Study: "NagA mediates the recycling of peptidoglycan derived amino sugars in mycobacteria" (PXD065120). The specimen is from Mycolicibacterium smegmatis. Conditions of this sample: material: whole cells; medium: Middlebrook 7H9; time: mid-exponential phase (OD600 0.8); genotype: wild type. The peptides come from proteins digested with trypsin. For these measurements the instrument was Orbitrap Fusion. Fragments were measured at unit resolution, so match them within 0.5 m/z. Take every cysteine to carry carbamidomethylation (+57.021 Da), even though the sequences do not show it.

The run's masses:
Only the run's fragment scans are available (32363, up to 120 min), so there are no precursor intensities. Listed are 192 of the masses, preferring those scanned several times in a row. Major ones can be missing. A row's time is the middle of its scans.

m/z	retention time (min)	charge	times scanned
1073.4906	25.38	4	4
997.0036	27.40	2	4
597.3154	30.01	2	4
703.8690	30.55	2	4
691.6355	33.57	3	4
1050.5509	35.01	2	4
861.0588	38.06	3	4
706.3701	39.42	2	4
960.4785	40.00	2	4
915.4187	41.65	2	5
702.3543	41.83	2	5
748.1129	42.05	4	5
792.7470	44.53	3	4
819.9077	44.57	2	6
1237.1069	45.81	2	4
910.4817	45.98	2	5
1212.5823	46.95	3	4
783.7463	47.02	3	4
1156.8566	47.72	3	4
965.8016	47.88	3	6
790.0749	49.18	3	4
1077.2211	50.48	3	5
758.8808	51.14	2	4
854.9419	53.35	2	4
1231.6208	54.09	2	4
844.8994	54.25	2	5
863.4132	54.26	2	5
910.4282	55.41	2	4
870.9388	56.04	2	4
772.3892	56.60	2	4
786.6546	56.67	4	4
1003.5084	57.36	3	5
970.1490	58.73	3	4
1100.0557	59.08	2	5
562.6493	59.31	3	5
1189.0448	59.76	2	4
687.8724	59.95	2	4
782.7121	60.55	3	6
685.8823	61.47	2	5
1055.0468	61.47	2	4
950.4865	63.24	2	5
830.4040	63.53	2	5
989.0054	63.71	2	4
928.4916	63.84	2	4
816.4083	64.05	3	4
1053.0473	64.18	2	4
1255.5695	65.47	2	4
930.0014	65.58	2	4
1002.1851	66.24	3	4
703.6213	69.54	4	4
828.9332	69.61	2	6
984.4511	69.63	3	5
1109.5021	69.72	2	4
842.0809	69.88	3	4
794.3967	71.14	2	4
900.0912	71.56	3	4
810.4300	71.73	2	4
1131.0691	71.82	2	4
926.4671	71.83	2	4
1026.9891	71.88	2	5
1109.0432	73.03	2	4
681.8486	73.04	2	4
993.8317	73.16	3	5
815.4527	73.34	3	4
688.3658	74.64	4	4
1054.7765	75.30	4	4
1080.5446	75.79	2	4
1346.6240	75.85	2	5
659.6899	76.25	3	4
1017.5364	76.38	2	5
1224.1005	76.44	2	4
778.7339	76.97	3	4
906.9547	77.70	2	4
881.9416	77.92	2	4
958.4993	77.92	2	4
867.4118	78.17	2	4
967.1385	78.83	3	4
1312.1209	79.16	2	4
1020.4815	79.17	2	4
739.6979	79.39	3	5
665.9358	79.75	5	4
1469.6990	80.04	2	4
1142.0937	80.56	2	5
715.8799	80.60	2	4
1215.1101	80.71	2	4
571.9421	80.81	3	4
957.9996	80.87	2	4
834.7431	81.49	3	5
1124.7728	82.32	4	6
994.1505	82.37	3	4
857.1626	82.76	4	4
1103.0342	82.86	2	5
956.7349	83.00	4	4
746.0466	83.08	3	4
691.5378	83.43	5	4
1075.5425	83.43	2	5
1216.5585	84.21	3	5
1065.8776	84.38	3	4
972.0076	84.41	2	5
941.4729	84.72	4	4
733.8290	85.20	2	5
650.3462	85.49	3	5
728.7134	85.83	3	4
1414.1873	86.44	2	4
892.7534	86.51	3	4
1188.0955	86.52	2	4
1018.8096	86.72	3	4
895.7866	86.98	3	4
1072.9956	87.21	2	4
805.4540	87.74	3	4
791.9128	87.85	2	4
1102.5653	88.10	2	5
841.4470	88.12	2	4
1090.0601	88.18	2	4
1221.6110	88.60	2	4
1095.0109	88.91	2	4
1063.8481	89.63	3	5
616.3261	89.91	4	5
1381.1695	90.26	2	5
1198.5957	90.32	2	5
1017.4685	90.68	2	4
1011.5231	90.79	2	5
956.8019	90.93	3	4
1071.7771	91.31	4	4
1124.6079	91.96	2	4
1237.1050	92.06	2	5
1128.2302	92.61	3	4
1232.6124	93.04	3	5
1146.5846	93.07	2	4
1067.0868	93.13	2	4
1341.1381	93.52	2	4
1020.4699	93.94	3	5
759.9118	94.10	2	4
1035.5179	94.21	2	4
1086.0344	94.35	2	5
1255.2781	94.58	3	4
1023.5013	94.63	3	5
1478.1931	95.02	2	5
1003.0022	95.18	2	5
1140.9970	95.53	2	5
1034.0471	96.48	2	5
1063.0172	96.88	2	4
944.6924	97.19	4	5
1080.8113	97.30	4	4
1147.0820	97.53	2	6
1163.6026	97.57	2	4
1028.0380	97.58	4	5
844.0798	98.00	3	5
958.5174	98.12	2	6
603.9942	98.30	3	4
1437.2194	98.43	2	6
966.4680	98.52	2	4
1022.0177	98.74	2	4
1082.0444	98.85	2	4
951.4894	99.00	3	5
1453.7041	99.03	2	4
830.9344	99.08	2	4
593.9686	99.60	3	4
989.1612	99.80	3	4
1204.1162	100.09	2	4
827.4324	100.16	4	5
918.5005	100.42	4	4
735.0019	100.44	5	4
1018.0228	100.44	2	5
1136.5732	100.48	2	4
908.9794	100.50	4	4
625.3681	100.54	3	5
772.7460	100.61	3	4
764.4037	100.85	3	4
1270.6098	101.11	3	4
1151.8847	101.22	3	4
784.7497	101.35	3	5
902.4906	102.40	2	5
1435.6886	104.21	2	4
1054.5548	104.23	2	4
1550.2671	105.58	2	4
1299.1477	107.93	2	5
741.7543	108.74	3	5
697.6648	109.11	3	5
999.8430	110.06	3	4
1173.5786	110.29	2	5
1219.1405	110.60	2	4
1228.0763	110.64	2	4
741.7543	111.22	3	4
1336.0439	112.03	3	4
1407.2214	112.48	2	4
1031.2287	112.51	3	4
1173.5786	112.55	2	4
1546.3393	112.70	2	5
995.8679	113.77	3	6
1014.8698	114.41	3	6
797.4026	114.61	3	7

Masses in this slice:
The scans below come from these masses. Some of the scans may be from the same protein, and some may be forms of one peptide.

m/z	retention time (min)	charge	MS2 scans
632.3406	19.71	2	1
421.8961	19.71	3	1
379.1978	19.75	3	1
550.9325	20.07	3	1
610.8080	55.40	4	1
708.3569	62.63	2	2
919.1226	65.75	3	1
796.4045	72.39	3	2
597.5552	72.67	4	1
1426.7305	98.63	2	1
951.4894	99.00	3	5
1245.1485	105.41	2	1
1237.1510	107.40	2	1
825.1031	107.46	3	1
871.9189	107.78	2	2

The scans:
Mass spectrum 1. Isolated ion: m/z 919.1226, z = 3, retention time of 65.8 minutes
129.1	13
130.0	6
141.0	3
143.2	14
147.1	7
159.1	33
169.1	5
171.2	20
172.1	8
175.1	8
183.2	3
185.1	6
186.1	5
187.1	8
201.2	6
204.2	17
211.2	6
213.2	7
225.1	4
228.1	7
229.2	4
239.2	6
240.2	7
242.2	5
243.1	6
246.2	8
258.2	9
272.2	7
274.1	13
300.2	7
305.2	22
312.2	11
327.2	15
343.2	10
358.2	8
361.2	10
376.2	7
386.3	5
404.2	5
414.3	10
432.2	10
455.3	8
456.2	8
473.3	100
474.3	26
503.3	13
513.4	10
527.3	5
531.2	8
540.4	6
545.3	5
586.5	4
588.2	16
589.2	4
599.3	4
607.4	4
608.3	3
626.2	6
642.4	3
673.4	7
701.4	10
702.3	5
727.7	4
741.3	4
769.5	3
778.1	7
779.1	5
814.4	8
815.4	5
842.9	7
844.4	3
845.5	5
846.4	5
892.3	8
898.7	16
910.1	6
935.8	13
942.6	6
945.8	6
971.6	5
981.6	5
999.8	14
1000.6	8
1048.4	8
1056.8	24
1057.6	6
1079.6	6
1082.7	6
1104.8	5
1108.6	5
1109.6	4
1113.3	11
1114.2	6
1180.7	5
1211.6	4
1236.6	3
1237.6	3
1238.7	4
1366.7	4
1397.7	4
Best candidate: VASSWINGASVETSGETHQIIDPATGK (0.99)
Fragment matches: 129.1 -> y1-H2O, 143.2 -> a2, 147.1 -> y1, 159.1 -> immonium W, 171.2 -> b2, 187.1 -> y2-NH3, 204.2 -> y2, 240.2 -> b3-H2O, 258.2 -> b3, 305.2 -> y3, 327.2 -> b4-H2O, 358.2 -> y4-H2O, 376.2 -> y4, 455.3 -> y5-H2O, 473.3 -> y5, 474.3 -> y5 isotope, 503.3 -> a5, 531.2 -> b5, 588.2 -> y6, 589.2 -> y6 isotope, 701.4 -> y7, 702.3 -> y7 isotope, 814.4 -> y8, 892.3 -> y17++, 898.7 -> b18-H2O++, 935.8 -> y18++, 942.6 -> y9, 999.8 -> y20++, 1056.8 -> y21++, 1079.6 -> y10, 1113.3 -> y22++, 1180.7 -> y11, 1366.7 -> y13

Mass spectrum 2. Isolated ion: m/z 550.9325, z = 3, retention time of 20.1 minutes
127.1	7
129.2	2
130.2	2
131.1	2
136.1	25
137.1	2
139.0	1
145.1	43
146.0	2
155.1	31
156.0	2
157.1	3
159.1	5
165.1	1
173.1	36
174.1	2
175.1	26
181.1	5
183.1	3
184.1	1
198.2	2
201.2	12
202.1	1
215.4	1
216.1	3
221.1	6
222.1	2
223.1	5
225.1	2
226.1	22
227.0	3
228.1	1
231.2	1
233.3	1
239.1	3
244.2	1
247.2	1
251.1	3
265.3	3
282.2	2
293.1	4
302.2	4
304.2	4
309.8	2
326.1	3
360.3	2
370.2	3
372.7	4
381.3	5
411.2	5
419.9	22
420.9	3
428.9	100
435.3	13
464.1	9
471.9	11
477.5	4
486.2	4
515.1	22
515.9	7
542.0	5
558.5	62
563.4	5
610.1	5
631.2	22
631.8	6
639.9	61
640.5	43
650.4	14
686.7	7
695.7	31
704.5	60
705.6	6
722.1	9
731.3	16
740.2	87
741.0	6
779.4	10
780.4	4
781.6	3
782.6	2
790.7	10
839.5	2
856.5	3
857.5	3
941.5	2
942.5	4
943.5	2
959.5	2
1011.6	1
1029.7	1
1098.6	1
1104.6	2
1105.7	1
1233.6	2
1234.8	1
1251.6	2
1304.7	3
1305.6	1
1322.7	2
Best candidate: ATAEYSGDHTSSIRR (0.99)
Fragment matches: 136.1 -> immonium Y, 145.1 -> a2, 155.1 -> b2-H2O, 173.1 -> b2, 175.1 -> y1, 216.1 -> a3, 226.1 -> b3-H2O, 309.8 -> y5++, 360.3 -> y6++, 419.9 -> y7-H2O++, 428.9 -> y7++, 464.1 -> y12-H2O+++, 486.2 -> y8++, 515.1 -> y9++, 558.5 -> y10++, 631.2 -> y11-H2O++ or y11-NH3++, 639.9 -> y11++, 704.5 -> y12++, 731.3 -> y13-NH3++ or y13-H2O++, 740.2 -> y13++, 790.7 -> y14++, 856.5 -> y7

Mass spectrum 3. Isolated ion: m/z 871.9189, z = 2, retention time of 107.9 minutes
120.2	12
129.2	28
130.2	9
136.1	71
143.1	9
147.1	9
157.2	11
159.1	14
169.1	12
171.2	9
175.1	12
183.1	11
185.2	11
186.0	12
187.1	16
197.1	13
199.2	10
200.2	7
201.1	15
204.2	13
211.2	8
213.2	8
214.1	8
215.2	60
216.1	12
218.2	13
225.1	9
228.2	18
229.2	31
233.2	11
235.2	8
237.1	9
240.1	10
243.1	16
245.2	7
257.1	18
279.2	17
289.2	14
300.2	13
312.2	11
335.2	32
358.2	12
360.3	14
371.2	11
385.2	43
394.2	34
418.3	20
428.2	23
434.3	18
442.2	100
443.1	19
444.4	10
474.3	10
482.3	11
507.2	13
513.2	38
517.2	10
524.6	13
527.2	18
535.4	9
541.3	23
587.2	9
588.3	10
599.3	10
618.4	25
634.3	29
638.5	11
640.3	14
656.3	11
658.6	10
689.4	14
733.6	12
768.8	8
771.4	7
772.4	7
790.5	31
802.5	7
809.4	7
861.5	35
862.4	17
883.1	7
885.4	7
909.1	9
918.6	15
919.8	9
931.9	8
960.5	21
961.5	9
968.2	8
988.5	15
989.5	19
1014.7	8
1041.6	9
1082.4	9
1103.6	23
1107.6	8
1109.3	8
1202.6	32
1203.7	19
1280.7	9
Best candidate: ELYDDFVAGVAEVMGK (0.99)
Fragment matches: 120.2 -> immonium F, 136.1 -> immonium Y, 147.1 -> y1, 187.1 -> y2-NH3, 204.2 -> y2, 215.2 -> a2, 225.1 -> b2-H2O, 243.1 -> b2, 335.2 -> y3, 434.3 -> y4, 634.3 -> y6, 790.5 -> y8, 861.5 -> y9, 862.4 -> y9 isotope, 960.5 -> y10, 961.5 -> y10 isotope, 1107.6 -> y11

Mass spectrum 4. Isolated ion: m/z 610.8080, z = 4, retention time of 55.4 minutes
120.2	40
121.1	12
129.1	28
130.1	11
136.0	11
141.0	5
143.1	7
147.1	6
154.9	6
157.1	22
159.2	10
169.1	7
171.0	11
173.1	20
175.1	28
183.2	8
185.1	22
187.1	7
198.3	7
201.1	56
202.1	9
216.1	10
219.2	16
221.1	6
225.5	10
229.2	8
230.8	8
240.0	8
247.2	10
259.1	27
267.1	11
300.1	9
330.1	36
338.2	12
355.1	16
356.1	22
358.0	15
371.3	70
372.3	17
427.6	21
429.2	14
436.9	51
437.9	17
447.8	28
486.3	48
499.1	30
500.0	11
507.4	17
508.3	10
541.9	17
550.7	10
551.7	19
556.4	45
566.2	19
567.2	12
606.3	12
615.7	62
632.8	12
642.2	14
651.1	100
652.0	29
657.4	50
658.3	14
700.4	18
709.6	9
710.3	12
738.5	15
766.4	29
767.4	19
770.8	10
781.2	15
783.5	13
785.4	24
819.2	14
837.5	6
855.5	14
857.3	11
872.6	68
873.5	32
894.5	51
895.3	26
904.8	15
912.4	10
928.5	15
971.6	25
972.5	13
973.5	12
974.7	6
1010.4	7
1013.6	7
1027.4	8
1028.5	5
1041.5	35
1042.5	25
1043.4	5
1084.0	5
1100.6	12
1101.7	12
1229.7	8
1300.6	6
Best candidate: LADEHAEQFVAEEVSQTGKPVR (0.99)
Fragment matches: 120.2 -> immonium F, 157.1 -> a2 or y1-H2O, 175.1 -> y1, 185.1 -> b2, 300.1 -> b3, 371.3 -> y3, 372.3 -> y3 isotope, 429.2 -> b4, 436.9 -> y8++, 447.8 -> b8++, 486.3 -> y9++, 556.4 -> y5, 615.7 -> y11++, 651.1 -> y12++, 657.4 -> y6, 658.3 -> y6 isotope, 700.4 -> y13++, 766.4 -> b7, 785.4 -> y7, 855.5 -> y8-NH3, 872.6 -> y8, 873.5 -> y8 isotope, 894.5 -> b8, 895.3 -> b8 isotope, 971.6 -> y9, 972.5 -> y9 isotope, 1013.6 -> a9, 1041.5 -> b9, 1042.5 -> b9 isotope, 1084.0 -> b20++, 1100.6 -> y10, 1229.7 -> y11, 1300.6 -> y12

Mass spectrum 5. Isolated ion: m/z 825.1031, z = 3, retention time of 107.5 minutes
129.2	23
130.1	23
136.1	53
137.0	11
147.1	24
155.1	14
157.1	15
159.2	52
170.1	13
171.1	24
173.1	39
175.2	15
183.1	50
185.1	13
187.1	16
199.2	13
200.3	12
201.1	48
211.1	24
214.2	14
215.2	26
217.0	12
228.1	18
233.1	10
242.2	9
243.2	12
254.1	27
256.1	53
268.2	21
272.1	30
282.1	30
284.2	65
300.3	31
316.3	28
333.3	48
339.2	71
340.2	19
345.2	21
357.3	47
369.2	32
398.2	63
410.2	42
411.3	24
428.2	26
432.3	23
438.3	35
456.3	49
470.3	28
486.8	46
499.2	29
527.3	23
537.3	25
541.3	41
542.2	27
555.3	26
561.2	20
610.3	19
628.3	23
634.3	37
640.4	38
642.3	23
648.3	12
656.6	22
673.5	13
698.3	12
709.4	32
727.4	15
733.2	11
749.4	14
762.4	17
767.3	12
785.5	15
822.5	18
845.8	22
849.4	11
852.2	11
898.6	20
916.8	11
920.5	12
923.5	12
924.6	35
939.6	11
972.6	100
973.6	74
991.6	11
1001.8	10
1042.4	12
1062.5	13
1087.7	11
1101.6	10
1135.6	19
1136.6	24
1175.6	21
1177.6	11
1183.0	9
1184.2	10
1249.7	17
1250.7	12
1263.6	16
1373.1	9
Best candidate: EAVGVVATITPWNYPLQMAVWK (0.99)
Fragment matches: 129.2 -> y1-H2O, 130.1 -> y1-NH3, 136.1 -> immonium Y, 147.1 -> y1, 159.2 -> immonium W, 173.1 -> a2, 183.1 -> b2-H2O, 201.1 -> b2, 272.1 -> a3, 282.1 -> b3-H2O, 300.3 -> b3, 333.3 -> y2, 339.2 -> b4-H2O, 357.3 -> b4, 432.3 -> y3, 438.3 -> b5-H2O or y7++, 456.3 -> b5, 486.8 -> y8++, 537.3 -> b6-H2O, 555.3 -> b6, 634.3 -> y5, 727.4 -> b8, 762.4 -> y6, 767.3 -> y12++, 822.5 -> b9-H2O, 920.5 -> b17++, 923.5 -> b10-H2O, 924.6 -> y15++, 972.6 -> y8, 973.6 -> y8 isotope, 1087.7 -> y19++, 1135.6 -> y9, 1249.7 -> y10, 1250.7 -> y10 isotope

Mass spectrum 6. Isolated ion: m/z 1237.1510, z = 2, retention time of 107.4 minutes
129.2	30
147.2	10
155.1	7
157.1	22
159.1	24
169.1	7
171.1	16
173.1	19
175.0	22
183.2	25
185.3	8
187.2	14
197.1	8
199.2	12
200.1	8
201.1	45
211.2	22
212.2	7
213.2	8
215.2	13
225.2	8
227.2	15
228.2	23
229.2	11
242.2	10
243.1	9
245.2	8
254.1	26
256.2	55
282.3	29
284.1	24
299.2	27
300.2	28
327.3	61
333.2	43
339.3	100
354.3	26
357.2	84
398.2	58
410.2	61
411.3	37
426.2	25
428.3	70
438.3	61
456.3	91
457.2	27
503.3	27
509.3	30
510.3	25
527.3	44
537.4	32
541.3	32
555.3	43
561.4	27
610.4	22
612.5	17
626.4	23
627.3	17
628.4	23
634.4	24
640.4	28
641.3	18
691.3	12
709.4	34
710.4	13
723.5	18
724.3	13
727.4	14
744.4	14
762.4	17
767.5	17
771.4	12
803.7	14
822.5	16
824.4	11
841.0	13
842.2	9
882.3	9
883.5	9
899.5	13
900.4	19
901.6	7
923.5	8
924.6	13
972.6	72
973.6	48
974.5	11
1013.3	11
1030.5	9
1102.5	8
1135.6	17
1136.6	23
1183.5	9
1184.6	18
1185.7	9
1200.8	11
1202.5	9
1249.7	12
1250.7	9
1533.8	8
The same neutral mass as scan 5, in a different charge state and at about the same time. Recurring here: that scan's y1, y2, y5, y6, y8, y9, y10 and y15++.
Best candidate: EAVGVVATITPWNYPLQMAVWK (0.99)
Fragment matches: 129.2 -> y1-H2O, 147.2 -> y1, 159.1 -> immonium W, 173.1 -> a2, 183.2 -> b2-H2O, 201.1 -> b2, 300.2 -> b3, 333.2 -> y2, 339.3 -> b4-H2O, 357.2 -> b4, 428.3 -> a5, 438.3 -> b5-H2O, 456.3 -> b5, 457.2 -> b5 isotope, 503.3 -> y4, 527.3 -> a6, 537.4 -> b6-H2O, 555.3 -> b6, 626.4 -> b7, 634.4 -> y5, 709.4 -> b8-H2O, 710.4 -> b8-H2O isotope, 727.4 -> b8, 744.4 -> y6-H2O, 762.4 -> y6, 822.5 -> b9-H2O, 923.5 -> b10-H2O, 924.6 -> y15++, 972.6 -> y8, 973.6 -> y8 isotope, 1135.6 -> y9, 1249.7 -> y10, 1250.7 -> y10 isotope

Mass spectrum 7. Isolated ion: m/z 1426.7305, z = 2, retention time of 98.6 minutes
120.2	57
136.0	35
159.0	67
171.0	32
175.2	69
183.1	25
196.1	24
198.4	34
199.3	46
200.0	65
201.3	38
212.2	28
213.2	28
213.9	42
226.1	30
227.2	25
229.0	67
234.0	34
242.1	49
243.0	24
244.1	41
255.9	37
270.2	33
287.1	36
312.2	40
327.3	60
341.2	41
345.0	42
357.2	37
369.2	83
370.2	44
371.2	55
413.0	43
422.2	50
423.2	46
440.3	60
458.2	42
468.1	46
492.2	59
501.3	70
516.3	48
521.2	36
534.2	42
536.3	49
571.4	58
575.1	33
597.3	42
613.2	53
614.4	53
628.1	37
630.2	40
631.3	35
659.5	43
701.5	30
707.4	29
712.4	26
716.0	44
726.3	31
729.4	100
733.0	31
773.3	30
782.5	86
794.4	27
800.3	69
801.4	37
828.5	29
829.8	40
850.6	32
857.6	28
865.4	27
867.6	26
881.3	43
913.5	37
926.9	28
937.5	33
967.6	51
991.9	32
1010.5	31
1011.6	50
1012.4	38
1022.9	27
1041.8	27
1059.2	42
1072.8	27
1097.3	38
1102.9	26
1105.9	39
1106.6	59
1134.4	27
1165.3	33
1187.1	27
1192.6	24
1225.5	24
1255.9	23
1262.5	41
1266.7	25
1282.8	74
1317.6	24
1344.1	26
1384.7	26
Best candidate: LASEAGLPDGVFNVVTGSGAEVGTALAGHR (0.90)
Fragment matches: 120.2 -> immonium F, 175.2 -> y1, 312.2 -> y2, 369.2 -> y3, 440.3 -> y4, 707.4 -> y7-H2O, 782.5 -> y8, 1010.5 -> b11 or y10, 1282.8 -> y14

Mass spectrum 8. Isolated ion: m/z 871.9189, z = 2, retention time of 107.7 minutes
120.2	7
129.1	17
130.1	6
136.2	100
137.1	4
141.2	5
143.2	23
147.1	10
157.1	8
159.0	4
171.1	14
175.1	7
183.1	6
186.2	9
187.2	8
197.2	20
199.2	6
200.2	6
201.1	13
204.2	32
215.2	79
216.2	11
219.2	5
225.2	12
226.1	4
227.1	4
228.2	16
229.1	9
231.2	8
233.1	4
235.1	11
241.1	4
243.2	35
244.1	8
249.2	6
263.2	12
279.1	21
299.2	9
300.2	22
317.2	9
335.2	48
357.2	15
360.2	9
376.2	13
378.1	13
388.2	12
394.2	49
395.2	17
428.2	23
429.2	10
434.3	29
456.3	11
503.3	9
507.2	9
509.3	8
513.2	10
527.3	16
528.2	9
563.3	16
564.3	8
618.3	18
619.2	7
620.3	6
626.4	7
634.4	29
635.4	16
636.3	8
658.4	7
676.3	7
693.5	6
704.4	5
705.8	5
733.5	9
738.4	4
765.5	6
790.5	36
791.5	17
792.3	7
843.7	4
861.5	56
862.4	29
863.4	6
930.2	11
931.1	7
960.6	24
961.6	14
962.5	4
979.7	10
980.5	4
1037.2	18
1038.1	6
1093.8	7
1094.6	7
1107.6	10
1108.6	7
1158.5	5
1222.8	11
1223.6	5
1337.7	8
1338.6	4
Same precursor as scan 3 and at about the same time. Shared peaks include scan 3's y2, y3, y4, y6, y8, y9, y10 and y11.
Best candidate: ELYDDFVAGVAEVMGK (0.99)
Fragment matches: 120.2 -> immonium F, 129.1 -> y1-H2O, 136.2 -> immonium Y, 147.1 -> y1, 186.2 -> y2-H2O, 204.2 -> y2, 215.2 -> a2, 225.2 -> b2-H2O, 243.2 -> b2, 317.2 -> y3-H2O, 335.2 -> y3, 378.1 -> a3, 388.2 -> b3-H2O, 434.3 -> y4, 503.3 -> b4-H2O, 563.3 -> y5, 618.3 -> b5-H2O, 634.4 -> y6, 635.4 -> y6 isotope, 636.3 -> b5, 733.5 -> y7, 790.5 -> y8, 791.5 -> y8 isotope, 861.5 -> y9, 862.4 -> y9 isotope, 960.6 -> y10, 961.6 -> y10 isotope, 1107.6 -> y11, 1108.6 -> y11 isotope, 1222.8 -> y12, 1223.6 -> y12 isotope, 1337.7 -> y13, 1338.6 -> y13 isotope

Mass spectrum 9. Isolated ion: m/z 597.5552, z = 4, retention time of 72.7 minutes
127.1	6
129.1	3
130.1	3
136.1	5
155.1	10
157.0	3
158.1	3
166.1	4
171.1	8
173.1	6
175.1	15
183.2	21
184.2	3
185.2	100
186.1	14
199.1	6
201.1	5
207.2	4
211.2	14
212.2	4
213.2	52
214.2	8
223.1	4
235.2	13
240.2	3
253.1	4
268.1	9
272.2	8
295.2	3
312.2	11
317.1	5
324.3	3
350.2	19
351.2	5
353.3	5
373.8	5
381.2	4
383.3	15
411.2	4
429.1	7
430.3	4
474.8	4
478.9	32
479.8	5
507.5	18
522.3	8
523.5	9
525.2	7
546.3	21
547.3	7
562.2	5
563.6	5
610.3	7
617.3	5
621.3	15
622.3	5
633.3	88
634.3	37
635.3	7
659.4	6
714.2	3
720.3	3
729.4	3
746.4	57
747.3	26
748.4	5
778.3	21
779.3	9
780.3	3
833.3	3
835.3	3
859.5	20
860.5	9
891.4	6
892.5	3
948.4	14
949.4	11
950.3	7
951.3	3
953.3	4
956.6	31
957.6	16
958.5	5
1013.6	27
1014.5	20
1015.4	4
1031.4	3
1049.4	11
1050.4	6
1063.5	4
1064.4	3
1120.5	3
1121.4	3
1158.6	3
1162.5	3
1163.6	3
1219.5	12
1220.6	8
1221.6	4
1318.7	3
Best candidate: IVVGDPHDPDTDLGPLISYAHR (0.98)
Fragment matches: 136.1 -> immonium Y, 158.1 -> y1-NH3, 175.1 -> y1, 185.2 -> a2, 213.2 -> b2, 312.2 -> y2 or b3, 383.3 -> y3, 478.9 -> y8++, 507.5 -> y9++, 523.5 -> b10++, 546.3 -> y4, 547.3 -> y4 isotope, 621.3 -> y11++, 633.3 -> y5, 634.3 -> y5 isotope, 746.4 -> y6, 747.3 -> y6 isotope, 778.3 -> y14++, 859.5 -> y7, 860.5 -> y7 isotope, 956.6 -> y8, 957.6 -> y8 isotope, 1013.6 -> y9, 1014.5 -> y9 isotope

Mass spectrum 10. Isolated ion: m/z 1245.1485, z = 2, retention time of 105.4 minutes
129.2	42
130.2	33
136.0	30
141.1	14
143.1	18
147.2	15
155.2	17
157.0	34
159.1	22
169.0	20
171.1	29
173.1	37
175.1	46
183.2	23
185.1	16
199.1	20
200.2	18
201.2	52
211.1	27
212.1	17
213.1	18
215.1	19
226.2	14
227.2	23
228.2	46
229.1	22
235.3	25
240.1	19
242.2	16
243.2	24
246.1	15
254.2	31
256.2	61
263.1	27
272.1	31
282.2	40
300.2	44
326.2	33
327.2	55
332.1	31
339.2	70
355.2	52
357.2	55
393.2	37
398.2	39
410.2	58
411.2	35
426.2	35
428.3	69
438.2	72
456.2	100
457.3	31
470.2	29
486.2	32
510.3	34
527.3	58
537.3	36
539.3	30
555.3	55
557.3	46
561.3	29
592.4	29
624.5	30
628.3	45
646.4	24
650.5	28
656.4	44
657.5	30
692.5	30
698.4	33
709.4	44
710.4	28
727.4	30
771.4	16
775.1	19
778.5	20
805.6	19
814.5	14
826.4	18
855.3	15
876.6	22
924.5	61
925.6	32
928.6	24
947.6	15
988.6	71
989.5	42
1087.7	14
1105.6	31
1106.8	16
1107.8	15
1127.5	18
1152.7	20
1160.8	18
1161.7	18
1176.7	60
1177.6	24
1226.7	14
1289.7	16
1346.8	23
Relative to scan 5, this peptide measures about 15.99 Da heavier. Recurring here: that scan's b2, b3, b4, b5, b6, b8 and y1. Moved by the same mass, divided by the ion's charge: that scan's y6 to 778.5, y8 to 988.6, y12++ to 775.1.
Best candidate: EAVGVVATITPWNYPLQM(+15.99)AVWK (0.98)
Fragment matches: 129.2 -> y1-H2O, 136.0 -> immonium Y, 147.2 -> y1, 159.1 -> immonium W, 173.1 -> a2, 183.2 -> b2-H2O, 201.2 -> b2, 272.1 -> a3, 282.2 -> b3-H2O, 300.2 -> b3, 339.2 -> b4-H2O, 357.2 -> b4, 428.3 -> a5, 438.2 -> b5-H2O, 456.2 -> b5, 457.3 -> b5 isotope, 527.3 -> a6, 537.3 -> b6-H2O, 555.3 -> b6, 709.4 -> b8-H2O, 727.4 -> b8, 775.1 -> y12++, 778.5 -> y6, 988.6 -> y8, 989.5 -> y8 isotope

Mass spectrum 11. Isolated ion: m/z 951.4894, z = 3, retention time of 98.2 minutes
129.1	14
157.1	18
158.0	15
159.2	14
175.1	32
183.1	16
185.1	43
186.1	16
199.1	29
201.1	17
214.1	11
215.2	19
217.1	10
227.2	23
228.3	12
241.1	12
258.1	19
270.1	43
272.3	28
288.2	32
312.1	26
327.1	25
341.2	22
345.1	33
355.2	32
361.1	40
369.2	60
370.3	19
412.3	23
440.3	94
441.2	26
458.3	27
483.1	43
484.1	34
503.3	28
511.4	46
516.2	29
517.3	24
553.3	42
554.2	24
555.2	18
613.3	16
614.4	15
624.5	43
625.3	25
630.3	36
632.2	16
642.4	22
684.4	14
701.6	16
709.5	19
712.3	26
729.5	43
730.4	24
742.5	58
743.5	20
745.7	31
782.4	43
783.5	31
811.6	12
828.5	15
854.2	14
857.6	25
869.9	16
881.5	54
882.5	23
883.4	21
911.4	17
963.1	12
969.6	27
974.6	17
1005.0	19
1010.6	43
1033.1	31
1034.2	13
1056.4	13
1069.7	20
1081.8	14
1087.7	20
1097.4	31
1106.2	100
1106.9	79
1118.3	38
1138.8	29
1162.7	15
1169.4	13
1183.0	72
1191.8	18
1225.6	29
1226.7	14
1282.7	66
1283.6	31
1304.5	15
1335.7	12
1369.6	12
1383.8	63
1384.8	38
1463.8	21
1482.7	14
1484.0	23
The same neutral mass as scan 7, in a different charge state and at about the same time. Shared peaks include that scan's y1, y2, y3, y4, y8 and y14.
Best candidate: LASEAGLPDGVFNVVTGSGAEVGTALAGHR (0.99)
Fragment matches: 157.1 -> a2 or y1-H2O, 175.1 -> y1, 185.1 -> b2, 312.1 -> y2, 369.2 -> y3, 370.3 -> y3 isotope, 440.3 -> y4, 441.2 -> y4 isotope, 553.3 -> y5, 613.3 -> y13++, 624.5 -> y6, 642.4 -> b7, 782.4 -> y8, 881.5 -> y9, 882.5 -> y9 isotope, 911.4 -> b10, 1010.6 -> y10 or b11, 1106.2 -> y23++, 1162.7 -> y24++, 1225.6 -> y13, 1282.7 -> y14, 1283.6 -> y14 isotope, 1383.8 -> y15, 1384.8 -> y15 isotope, 1482.7 -> y16

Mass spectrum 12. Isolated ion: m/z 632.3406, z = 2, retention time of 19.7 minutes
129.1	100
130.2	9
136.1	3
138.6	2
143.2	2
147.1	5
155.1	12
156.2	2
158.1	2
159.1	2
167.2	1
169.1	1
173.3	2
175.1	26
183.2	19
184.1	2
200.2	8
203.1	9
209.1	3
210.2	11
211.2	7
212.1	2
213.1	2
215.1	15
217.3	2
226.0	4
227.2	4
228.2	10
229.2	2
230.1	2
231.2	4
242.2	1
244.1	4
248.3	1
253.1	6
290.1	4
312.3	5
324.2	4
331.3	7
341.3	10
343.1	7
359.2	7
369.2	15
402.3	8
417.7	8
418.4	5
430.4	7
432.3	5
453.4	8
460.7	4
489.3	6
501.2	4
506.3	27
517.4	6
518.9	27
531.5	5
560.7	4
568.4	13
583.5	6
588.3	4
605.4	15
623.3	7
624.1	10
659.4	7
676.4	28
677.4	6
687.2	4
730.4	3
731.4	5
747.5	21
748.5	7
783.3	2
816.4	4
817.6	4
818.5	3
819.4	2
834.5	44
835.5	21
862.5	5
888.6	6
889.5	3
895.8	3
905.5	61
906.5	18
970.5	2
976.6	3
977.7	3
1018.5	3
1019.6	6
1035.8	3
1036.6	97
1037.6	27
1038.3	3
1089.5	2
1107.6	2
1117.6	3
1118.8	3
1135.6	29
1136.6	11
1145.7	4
Best candidate: KVMASAAVHGHR (0.99)
Fragment matches: 158.1 -> y1-NH3, 175.1 -> y1, 200.2 -> a2, 210.2 -> b2-H2O, 228.2 -> b2, 312.3 -> y2, 331.3 -> a3, 341.3 -> b3-H2O, 359.2 -> b3, 369.2 -> y3, 402.3 -> a4, 417.7 -> y8++, 430.4 -> b4, 506.3 -> y4, 517.4 -> b5, 518.9 -> y10++, 568.4 -> y11++, 605.4 -> y5, 676.4 -> y6, 677.4 -> y6 isotope, 747.5 -> y7, 748.5 -> y7 isotope, 816.4 -> y8-H2O, 834.5 -> y8, 835.5 -> y8 isotope, 888.6 -> y9-NH3, 889.5 -> y9-NH3 isotope, 905.5 -> y9, 906.5 -> y9 isotope, 1018.5 -> y10-H2O, 1019.6 -> y10-NH3, 1036.6 -> y10, 1037.6 -> y10 isotope, 1089.5 -> b11, 1117.6 -> y11-H2O, 1135.6 -> y11, 1136.6 -> y11 isotope

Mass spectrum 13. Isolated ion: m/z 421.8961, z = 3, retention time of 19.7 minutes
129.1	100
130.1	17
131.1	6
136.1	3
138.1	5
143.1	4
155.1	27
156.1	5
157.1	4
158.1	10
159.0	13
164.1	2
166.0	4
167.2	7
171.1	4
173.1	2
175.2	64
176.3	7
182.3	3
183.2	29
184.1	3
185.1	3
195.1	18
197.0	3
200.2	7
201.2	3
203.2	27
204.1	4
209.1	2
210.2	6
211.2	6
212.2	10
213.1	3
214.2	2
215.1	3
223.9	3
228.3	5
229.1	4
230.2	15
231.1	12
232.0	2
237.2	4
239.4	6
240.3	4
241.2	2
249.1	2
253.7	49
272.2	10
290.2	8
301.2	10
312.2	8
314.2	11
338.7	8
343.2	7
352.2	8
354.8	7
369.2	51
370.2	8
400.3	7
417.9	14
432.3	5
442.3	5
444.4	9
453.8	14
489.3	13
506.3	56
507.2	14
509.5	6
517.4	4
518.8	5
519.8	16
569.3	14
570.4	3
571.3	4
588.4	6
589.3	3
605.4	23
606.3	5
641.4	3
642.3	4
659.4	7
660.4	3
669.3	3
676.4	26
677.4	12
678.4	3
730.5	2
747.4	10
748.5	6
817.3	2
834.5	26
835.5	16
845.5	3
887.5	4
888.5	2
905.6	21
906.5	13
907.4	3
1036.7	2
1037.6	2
The same neutral mass as scan 12, in a different charge state and at about the same time. Shared peaks include scan 12's y5, y6, y7, y8, y8++, y9, y10 and y10++.
Best candidate: KVMASAAVHGHR (0.99)
Fragment matches: 158.1 -> y1-NH3, 175.2 -> y1, 200.2 -> a2, 210.2 -> b2-H2O, 228.3 -> b2, 253.7 -> y4++, 312.2 -> y2, 338.7 -> y6++, 352.2 -> y3-NH3, 369.2 -> y3, 370.2 -> y3 isotope, 417.9 -> y8++, 444.4 -> y9-H2O++, 489.3 -> y4-NH3 or a5, 506.3 -> y4, 507.2 -> y4 isotope, 517.4 -> b5, 518.8 -> y10++, 605.4 -> y5, 606.3 -> y5 isotope, 659.4 -> b7, 660.4 -> b7 isotope, 676.4 -> y6, 677.4 -> y6 isotope, 747.4 -> y7, 748.5 -> y7 isotope, 834.5 -> y8, 835.5 -> y8 isotope, 905.6 -> y9, 906.5 -> y9 isotope, 1036.7 -> y10

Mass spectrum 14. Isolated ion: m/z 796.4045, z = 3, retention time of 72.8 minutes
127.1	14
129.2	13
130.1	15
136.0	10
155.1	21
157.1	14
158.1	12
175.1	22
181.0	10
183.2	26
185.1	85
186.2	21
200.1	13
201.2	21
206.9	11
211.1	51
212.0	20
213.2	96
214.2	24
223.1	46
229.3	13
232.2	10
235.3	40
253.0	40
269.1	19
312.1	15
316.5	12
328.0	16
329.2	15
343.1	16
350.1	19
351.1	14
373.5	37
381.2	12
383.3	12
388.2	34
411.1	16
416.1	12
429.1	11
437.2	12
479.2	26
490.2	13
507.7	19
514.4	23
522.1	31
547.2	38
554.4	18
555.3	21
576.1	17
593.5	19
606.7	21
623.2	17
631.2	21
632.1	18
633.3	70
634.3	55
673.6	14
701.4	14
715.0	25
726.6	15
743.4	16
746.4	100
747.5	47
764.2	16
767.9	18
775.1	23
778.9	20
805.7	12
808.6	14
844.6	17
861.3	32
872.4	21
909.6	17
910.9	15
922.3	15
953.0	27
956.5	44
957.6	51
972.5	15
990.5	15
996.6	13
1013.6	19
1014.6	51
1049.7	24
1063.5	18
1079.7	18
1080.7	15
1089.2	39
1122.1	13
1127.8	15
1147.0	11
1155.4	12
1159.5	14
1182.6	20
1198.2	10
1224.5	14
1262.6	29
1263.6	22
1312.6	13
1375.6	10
Same neutral mass as scan 9, in a different charge state and at about the same time. Recurring here: scan 9's b2, y1, y3, y5, y6, y8 and y9.
Best candidate: IVVGDPHDPDTDLGPLISYAHR (0.90)
Fragment matches: 136.0 -> immonium Y, 175.1 -> y1, 185.1 -> a2, 213.2 -> b2, 312.1 -> y2 or b3, 383.3 -> y3, 633.3 -> y5, 746.4 -> y6, 747.5 -> y6 isotope, 956.5 -> y8, 1013.6 -> y9

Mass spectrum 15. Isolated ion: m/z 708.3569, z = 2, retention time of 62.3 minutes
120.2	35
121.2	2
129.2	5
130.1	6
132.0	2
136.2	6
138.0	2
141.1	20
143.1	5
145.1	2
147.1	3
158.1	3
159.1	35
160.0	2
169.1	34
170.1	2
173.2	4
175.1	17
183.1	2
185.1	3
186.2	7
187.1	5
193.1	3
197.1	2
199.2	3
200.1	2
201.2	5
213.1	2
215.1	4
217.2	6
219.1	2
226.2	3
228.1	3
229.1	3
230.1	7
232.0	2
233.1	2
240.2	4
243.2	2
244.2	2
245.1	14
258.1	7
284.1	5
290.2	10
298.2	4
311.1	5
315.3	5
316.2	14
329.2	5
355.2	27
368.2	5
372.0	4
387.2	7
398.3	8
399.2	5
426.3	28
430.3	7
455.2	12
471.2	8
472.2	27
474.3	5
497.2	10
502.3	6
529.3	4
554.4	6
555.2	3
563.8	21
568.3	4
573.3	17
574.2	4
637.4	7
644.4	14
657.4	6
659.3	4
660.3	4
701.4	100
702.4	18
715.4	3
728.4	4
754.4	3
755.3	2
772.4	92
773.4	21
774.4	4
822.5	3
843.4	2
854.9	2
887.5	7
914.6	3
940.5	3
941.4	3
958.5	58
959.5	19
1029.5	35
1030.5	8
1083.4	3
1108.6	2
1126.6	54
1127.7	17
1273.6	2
Best candidate: AAFPAWAGATPAER (0.99)
Fragment matches: 120.2 -> immonium F, 143.1 -> b2, 158.1 -> y1-NH3, 159.1 -> immonium W, 175.1 -> y1, 290.2 -> b3, 387.2 -> b4, 430.3 -> a5, 455.2 -> y4-NH3, 472.2 -> y4, 563.8 -> y11++, 573.3 -> y5, 574.2 -> y5 isotope, 644.4 -> y6 or b6, 701.4 -> y7, 702.4 -> y7 isotope, 715.4 -> b7, 772.4 -> y8, 773.4 -> y8 isotope, 843.4 -> b9, 940.5 -> y9-H2O, 958.5 -> y9, 959.5 -> y9 isotope, 1029.5 -> y10, 1030.5 -> y10 isotope, 1108.6 -> y11-H2O, 1126.6 -> y11, 1127.7 -> y11 isotope, 1273.6 -> y12

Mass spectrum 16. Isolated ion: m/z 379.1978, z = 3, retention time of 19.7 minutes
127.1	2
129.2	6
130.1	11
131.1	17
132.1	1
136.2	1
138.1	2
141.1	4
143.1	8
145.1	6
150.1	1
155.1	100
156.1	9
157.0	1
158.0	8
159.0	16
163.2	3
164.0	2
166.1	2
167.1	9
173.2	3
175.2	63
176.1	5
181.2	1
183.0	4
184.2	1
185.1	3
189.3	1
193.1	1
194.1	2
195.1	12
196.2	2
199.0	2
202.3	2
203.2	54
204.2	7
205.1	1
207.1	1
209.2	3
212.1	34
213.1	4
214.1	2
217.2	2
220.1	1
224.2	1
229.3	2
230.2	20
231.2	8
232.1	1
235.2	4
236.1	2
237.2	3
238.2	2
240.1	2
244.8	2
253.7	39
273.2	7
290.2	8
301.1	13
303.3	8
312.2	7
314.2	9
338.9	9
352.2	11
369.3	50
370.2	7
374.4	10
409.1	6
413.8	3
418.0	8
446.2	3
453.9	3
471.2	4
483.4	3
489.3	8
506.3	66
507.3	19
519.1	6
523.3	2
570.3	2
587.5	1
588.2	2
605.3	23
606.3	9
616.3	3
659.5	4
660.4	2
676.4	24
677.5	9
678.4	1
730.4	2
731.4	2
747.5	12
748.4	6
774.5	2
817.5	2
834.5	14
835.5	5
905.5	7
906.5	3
Compared with scan 13, the neutral mass is about 128.09 Da lighter. Shared peaks include scan 13's y4++, y5, y6, y6++, y7, y8, y8++ and y9.
Best candidate: VMASAAVHGHR (0.99)
Fragment matches: 175.2 -> y1, 195.1 -> b4++, 203.2 -> a2, 253.7 -> y4++, 303.3 -> y5++, 312.2 -> y2, 338.9 -> y6++, 352.2 -> y3-NH3, 369.3 -> y3, 370.2 -> y3 isotope, 374.4 -> y7++, 418.0 -> y8++, 489.3 -> y4-NH3, 506.3 -> y4, 507.3 -> y4 isotope, 605.3 -> y5, 606.3 -> y5 isotope, 676.4 -> y6, 677.5 -> y6 isotope, 747.5 -> y7, 748.4 -> y7 isotope, 834.5 -> y8, 835.5 -> y8 isotope, 905.5 -> y9, 906.5 -> y9 isotope

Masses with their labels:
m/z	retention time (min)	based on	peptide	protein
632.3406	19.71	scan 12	KVMASAAVHGHR	Betaine-aldehyde dehydrogenase (I7FYK1)
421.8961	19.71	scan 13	KVMASAAVHGHR	Betaine-aldehyde dehydrogenase (I7FYK1)
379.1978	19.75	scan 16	VMASAAVHGHR	Betaine-aldehyde dehydrogenase (I7FYK1)
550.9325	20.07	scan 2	ATAEYSGDHTSSIRR	Betaine-aldehyde dehydrogenase (I7FYK1)
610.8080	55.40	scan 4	LADEHAEQFVAEEVSQTGKPVR	Betaine-aldehyde dehydrogenase (I7FYK1)
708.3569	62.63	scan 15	AAFPAWAGATPAER	Betaine-aldehyde dehydrogenase (I7FYK1)
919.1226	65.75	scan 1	VASSWINGASVETSGETHQIIDPATGK	Betaine-aldehyde dehydrogenase (I7FYK1)
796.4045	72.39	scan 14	IVVGDPHDPDTDLGPLISYAHR	Betaine-aldehyde dehydrogenase (I7FYK1)
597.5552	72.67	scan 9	IVVGDPHDPDTDLGPLISYAHR	Betaine-aldehyde dehydrogenase (I7FYK1)
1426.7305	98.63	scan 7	LASEAGLPDGVFNVVTGSGAEVGTALAGHR	Betaine-aldehyde dehydrogenase (I7FYK1)
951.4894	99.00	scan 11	LASEAGLPDGVFNVVTGSGAEVGTALAGHR	Betaine-aldehyde dehydrogenase (I7FYK1)
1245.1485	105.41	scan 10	EAVGVVATITPWNYPLQM(+15.99)AVWK	Betaine-aldehyde dehydrogenase (I7FYK1)
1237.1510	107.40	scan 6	EAVGVVATITPWNYPLQMAVWK	Betaine-aldehyde dehydrogenase (I7FYK1)
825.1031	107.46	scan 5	EAVGVVATITPWNYPLQMAVWK	Betaine-aldehyde dehydrogenase (I7FYK1)
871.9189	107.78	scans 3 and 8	ELYDDFVAGVAEVMGK	Betaine-aldehyde dehydrogenase (I7FYK1)

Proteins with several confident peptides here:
- Scans 1, 2, 3, 4, 5, 6, 7, 8, 9, 10, 11, 12, 13, 14, 15 and 16: 10 peptides of Betaine-aldehyde dehydrogenase (MSMEI_1625, I7FYK1). These scans cover residues 7-33, 55-68, 78-99, 127-163, 192-221, 237-248 and 297-334 of its 495 residues.